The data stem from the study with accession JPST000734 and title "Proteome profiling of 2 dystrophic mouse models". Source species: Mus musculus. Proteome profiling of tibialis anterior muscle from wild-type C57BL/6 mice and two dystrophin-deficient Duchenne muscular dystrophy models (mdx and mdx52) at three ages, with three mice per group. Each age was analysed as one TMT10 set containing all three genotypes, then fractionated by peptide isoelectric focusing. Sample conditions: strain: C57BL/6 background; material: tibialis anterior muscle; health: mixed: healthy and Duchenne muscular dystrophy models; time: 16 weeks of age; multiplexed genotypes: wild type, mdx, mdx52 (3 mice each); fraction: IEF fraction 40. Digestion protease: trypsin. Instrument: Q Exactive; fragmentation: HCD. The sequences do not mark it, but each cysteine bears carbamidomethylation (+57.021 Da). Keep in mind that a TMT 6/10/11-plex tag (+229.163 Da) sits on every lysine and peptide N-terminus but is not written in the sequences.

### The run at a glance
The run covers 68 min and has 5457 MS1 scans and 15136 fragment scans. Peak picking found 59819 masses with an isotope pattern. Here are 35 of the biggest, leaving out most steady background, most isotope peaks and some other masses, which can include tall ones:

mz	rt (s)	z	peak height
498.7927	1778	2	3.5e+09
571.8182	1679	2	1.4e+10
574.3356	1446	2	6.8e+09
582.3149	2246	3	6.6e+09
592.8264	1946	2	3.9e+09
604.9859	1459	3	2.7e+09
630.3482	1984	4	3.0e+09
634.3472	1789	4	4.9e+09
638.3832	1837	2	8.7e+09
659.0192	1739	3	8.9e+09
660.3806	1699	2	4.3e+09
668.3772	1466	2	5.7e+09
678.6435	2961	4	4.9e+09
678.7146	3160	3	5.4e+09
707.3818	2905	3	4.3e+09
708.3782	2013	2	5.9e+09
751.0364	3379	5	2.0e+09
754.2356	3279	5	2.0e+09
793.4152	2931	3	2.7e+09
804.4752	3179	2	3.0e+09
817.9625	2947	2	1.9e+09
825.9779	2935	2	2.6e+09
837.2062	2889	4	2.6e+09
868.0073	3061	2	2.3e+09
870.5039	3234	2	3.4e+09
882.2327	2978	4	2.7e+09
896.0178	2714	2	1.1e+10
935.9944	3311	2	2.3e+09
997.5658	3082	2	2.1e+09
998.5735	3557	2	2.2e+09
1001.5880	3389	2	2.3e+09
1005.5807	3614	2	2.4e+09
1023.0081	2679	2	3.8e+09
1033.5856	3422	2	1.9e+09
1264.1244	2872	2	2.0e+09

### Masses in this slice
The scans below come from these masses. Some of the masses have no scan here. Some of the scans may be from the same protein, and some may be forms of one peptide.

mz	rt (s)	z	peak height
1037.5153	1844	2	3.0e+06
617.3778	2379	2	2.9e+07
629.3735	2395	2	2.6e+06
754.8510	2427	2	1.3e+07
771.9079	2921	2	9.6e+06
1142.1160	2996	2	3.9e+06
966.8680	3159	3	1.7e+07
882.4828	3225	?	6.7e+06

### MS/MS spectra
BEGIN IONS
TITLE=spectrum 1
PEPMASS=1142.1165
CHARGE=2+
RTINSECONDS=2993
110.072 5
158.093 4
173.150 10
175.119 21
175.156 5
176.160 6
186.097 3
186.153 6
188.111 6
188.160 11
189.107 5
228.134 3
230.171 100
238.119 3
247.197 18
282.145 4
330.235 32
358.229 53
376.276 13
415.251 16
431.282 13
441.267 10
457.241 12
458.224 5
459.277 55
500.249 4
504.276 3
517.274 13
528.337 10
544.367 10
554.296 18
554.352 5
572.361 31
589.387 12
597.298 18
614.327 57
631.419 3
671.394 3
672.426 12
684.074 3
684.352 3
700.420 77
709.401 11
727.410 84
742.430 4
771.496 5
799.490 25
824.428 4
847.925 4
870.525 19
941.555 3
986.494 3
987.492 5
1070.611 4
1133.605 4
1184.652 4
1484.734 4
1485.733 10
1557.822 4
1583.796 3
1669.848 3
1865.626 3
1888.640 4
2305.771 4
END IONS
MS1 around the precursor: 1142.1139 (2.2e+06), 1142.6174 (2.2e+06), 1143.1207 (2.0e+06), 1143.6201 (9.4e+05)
Putative IDs:
#1 QTLQVAAENIGSDLPPSASR 99%
Source protein: TBC1 domain family member 1 (Tbc1d1, Q60949)
Fragment assignments:
230.171: cleaved tag
727.410: y7
700.420: b4
614.327: y6
459.277: b2
358.229: b1
330.235: a1
572.361: b3
799.490: b5
175.119: y1
870.525: b6
597.298: y6-NH3
517.274: y5
431.282: a2
672.426: a4
709.401: y7-H2O
544.367: a3
441.267: b2-H2O
554.352: b3-H2O
771.496: a5
500.249: y5-NH3
158.093: y1-NH3
1484.734: y15
1184.652: b9
1133.605: p-NH3++
282.145: int PPS
847.925: y17-NH3++
1070.611: b8
824.428: y8-H2O
941.555: b7
986.494: y10
1583.796: y16
228.134: int QV

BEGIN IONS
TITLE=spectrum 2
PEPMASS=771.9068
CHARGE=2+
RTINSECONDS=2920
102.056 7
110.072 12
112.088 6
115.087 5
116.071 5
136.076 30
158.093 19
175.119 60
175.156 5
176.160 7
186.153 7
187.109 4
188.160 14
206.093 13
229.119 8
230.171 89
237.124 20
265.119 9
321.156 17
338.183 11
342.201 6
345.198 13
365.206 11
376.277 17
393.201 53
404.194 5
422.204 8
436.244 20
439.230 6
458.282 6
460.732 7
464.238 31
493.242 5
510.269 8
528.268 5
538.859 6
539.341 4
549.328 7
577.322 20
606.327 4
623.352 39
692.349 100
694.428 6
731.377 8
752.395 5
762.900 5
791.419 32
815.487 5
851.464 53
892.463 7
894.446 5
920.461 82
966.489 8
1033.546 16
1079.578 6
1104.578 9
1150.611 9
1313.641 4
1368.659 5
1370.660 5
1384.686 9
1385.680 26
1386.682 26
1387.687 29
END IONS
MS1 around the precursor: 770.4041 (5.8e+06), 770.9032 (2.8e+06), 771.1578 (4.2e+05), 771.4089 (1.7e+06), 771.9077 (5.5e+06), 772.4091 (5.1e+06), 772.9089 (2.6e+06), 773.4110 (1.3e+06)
Putative IDs:
#1 M[+31.9898]ALDVEIATYR 90%
Source protein: Desmin (Des, P31001)
Fragment assignments:
692.349: b4
230.171: cleaved tag
920.461: b6
175.119: y1
851.464: y7
393.201: b1
623.352: y5
791.419: b5
464.238: b2
136.076: imm. Y
237.124: int TY-CO
436.244: a2
577.322: b3
158.093: y1-NH3
321.156: y2-NH3
1033.546: b7
338.183: y2
365.206: a1
265.119: int TY
1150.611: y10
1104.578: b8
422.204: y3-NH3
229.119: int LD
510.269: y4
966.489: y8
549.328: a3
892.463: a6
102.056: imm. E
1079.578: y9
112.088: imm. R-NH3
342.201: int VEI
439.230: y3
493.242: y4-NH3
752.395: y6
762.900: p-H2O++
606.327: y5-NH3

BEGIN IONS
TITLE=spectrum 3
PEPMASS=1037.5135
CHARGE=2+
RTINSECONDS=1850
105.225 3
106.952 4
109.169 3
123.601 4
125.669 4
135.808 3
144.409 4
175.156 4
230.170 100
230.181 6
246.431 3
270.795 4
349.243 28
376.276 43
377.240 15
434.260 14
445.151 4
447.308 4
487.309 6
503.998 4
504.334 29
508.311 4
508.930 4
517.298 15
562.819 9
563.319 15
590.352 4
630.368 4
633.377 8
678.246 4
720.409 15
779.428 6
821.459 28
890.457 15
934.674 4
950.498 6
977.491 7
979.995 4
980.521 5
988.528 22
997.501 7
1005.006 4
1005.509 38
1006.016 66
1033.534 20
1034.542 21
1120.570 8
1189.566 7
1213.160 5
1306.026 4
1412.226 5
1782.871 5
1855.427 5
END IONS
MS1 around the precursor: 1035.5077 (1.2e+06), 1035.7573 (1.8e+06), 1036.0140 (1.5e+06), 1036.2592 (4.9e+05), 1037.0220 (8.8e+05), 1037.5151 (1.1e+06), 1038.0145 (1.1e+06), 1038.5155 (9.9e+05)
Putative IDs:
#1 FGM[+15.9949]TSGQSPDTSEQK 99%
Source protein: AHNAK nucleoprotein 2 (Ahnak2, A0A7N9VR94)
Fragment assignments:
230.170: cleaved tag
1006.016: p-CH4SO++ isotope
376.276: y1
1005.509: p-CH4SO++
504.334: y2
349.243: a1
821.459: y5
1034.542: y7 isotope
1033.534: y7
517.298: b3-CH4SO
890.457: b7-CH4SO
720.409: y4
377.240: b1
434.260: b2
633.377: y3
1120.570: y8
1189.566: b10-CH4SO
977.491: b8-CH4SO
487.309: y2-NH3

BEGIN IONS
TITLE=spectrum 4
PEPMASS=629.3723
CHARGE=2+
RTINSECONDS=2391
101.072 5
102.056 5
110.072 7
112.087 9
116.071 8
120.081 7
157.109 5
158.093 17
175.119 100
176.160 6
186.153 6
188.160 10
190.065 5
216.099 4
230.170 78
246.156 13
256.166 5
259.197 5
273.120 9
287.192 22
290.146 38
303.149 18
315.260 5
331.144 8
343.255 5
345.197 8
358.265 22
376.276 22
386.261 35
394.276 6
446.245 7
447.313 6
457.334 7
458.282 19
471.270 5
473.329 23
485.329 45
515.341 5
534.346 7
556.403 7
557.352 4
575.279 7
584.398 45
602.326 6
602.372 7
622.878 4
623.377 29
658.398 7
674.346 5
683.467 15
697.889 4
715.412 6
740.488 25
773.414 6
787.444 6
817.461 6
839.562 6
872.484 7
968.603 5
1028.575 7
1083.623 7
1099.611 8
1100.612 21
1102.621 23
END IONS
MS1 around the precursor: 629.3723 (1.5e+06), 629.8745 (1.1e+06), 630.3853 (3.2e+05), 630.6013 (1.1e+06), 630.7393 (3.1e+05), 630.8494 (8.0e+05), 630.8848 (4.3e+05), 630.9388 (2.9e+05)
Putative IDs:
#1 GVVVVGVEDR 99%
Source protein: Translational activator of cytochrome c oxidase 1 (Taco1, Q8K0Z7)
Fragment assignments:
175.119: y1
230.170: cleaved tag
485.329: b3
584.398: b4
290.146: y2
386.261: b2
740.488: b6
358.265: a2
287.192: b1
158.093: y1-NH3
683.467: b5
273.120: y2-NH3
112.087: imm. R-NH3
872.484: y8
457.334: a3
575.279: y5
556.403: a4
1083.623: b9
839.562: b7
773.414: y7
259.197: a1
102.056: imm. E
157.109: y1-H2O
674.346: y6
968.603: b8
256.166: int VVG

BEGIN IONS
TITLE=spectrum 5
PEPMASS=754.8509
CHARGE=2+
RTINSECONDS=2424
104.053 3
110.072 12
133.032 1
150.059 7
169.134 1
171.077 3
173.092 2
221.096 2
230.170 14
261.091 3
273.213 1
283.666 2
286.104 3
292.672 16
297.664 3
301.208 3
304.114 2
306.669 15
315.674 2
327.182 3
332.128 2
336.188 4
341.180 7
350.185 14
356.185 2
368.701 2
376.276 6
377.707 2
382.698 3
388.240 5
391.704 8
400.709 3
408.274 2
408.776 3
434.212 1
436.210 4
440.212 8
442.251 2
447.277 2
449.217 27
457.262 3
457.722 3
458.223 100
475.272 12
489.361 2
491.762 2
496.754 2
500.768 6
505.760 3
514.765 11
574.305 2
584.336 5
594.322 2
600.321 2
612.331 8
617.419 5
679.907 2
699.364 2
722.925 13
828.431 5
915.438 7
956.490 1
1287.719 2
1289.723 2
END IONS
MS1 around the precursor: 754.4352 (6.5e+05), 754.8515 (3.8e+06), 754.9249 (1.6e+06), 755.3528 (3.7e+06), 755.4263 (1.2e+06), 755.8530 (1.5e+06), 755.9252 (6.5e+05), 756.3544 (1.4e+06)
Putative IDs:
#1 ASSHSTDLMEAM 99%
Source protein: Isoform M1 of Pyruvate kinase PKM (Pkm, P52480-2)
Fragment assignments:
458.223: b7++
449.217: b7-H2O++
230.170: cleaved tag
110.072: imm. H
475.272: b3
514.765: b8++
391.704: b6-H2O++
612.331: b4
915.438: b7
150.059: y1
388.240: b2
584.336: a4
505.760: b8-H2O++
286.104: int STD-H2O
104.053: imm. M
261.091: int ME
457.262: b3-H2O
301.208: b1
400.709: b6++
447.277: a3
332.128: y3-H2O
699.364: b5
221.096: y2
304.114: int STD
594.322: b4-H2O
273.213: a1

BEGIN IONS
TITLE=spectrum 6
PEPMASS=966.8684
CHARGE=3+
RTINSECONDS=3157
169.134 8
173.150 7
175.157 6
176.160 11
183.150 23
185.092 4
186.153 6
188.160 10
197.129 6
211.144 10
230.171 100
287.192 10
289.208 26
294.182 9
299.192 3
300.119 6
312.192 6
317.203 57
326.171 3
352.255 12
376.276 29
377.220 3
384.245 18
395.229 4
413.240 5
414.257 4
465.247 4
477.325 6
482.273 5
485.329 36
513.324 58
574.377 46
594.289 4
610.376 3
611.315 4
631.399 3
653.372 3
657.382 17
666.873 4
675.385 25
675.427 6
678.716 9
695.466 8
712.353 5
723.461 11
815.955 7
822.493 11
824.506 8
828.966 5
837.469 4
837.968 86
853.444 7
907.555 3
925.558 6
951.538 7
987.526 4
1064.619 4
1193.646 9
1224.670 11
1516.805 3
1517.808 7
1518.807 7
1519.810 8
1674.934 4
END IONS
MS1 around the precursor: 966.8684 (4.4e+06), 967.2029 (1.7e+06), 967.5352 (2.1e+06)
Putative IDs:
#1 SPVPITTPSDPIDREIEFTPTK 99%
Source protein: Acetyl-CoA carboxylase 2 (Acacb, E9Q4Z2)
Fragment assignments:
230.171: cleaved tag
837.968: y12++
513.324: b3
317.203: b1
574.377: y3
485.329: a3
376.276: y1
289.208: a1
675.385: y9++
183.150: int PI-CO
723.461: b5
1224.670: b10
822.493: y5
211.144: int PI
294.182: int PVP
695.466: a5
824.506: b6
169.134: int PV-CO
951.538: y6
197.129: int PV
925.558: b7
312.192: int PIT
300.119: int PSD
675.427: y4
477.325: y2
828.966: y12-H2O++
413.240: int PITT
482.273: int PIDR
987.526: y15++
185.092: int PS
611.315: int PIDRE
1674.934: y12
414.257: b2
666.873: y9-NH3++
1064.619: y7
610.376: b4
326.171: int DPI

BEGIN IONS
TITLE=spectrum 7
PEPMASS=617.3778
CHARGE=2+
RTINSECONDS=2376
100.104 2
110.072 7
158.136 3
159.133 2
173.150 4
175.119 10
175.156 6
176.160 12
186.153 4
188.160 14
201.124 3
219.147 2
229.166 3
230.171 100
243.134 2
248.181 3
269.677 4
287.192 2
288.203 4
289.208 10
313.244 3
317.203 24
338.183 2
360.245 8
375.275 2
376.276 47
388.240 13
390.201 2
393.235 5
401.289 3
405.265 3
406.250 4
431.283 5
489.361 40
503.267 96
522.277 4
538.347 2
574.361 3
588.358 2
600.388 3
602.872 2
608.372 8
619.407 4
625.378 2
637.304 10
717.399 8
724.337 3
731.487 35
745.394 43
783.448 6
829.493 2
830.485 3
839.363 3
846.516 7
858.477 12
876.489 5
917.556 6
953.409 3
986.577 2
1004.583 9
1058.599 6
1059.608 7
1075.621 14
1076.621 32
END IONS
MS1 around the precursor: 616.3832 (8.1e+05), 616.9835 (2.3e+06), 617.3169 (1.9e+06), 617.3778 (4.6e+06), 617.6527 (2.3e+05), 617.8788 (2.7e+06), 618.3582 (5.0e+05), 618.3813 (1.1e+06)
Putative IDs:
#1 SADLELK 85%
Source protein: AHNAK nucleoprotein 2 (Ahnak2, A0A7N9VR94)
Fragment assignments:
230.171: cleaved tag
503.267: b3
376.276: y1
745.394: b5
489.361: y2
731.487: y4
317.203: b1
388.240: b2
858.477: b6
289.208: a1
608.372: p-H2O++
360.245: a2
717.399: a5
846.516: y5
917.556: y6
600.388: y3-H2O
830.485: a6
829.493: y5-NH3
243.134: int LE

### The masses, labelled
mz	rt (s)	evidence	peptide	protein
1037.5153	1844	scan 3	FGM[+15.9949]TSGQSPDTSEQK	Ahnak2
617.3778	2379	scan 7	SADLELK	Ahnak2
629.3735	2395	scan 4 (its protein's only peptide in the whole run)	GVVVVGVEDR	Taco1 (rests on one peptide)
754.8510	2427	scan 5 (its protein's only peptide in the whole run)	ASSHSTDLMEAM	Pkm (rests on one peptide)
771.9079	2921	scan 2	M[+31.9898]ALDVEIATYR	Des
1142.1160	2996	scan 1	QTLQVAAENIGSDLPPSASR	Tbc1d1
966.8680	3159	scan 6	SPVPITTPSDPIDREIEFTPTK	Acacb
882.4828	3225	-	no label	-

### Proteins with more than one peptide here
- Scans 3 and 7: 2 peptides of AHNAK nucleoprotein 2 (Ahnak2, A0A7N9VR94). These scans cover residues 319-333 and 549-555 of its 3501 residues.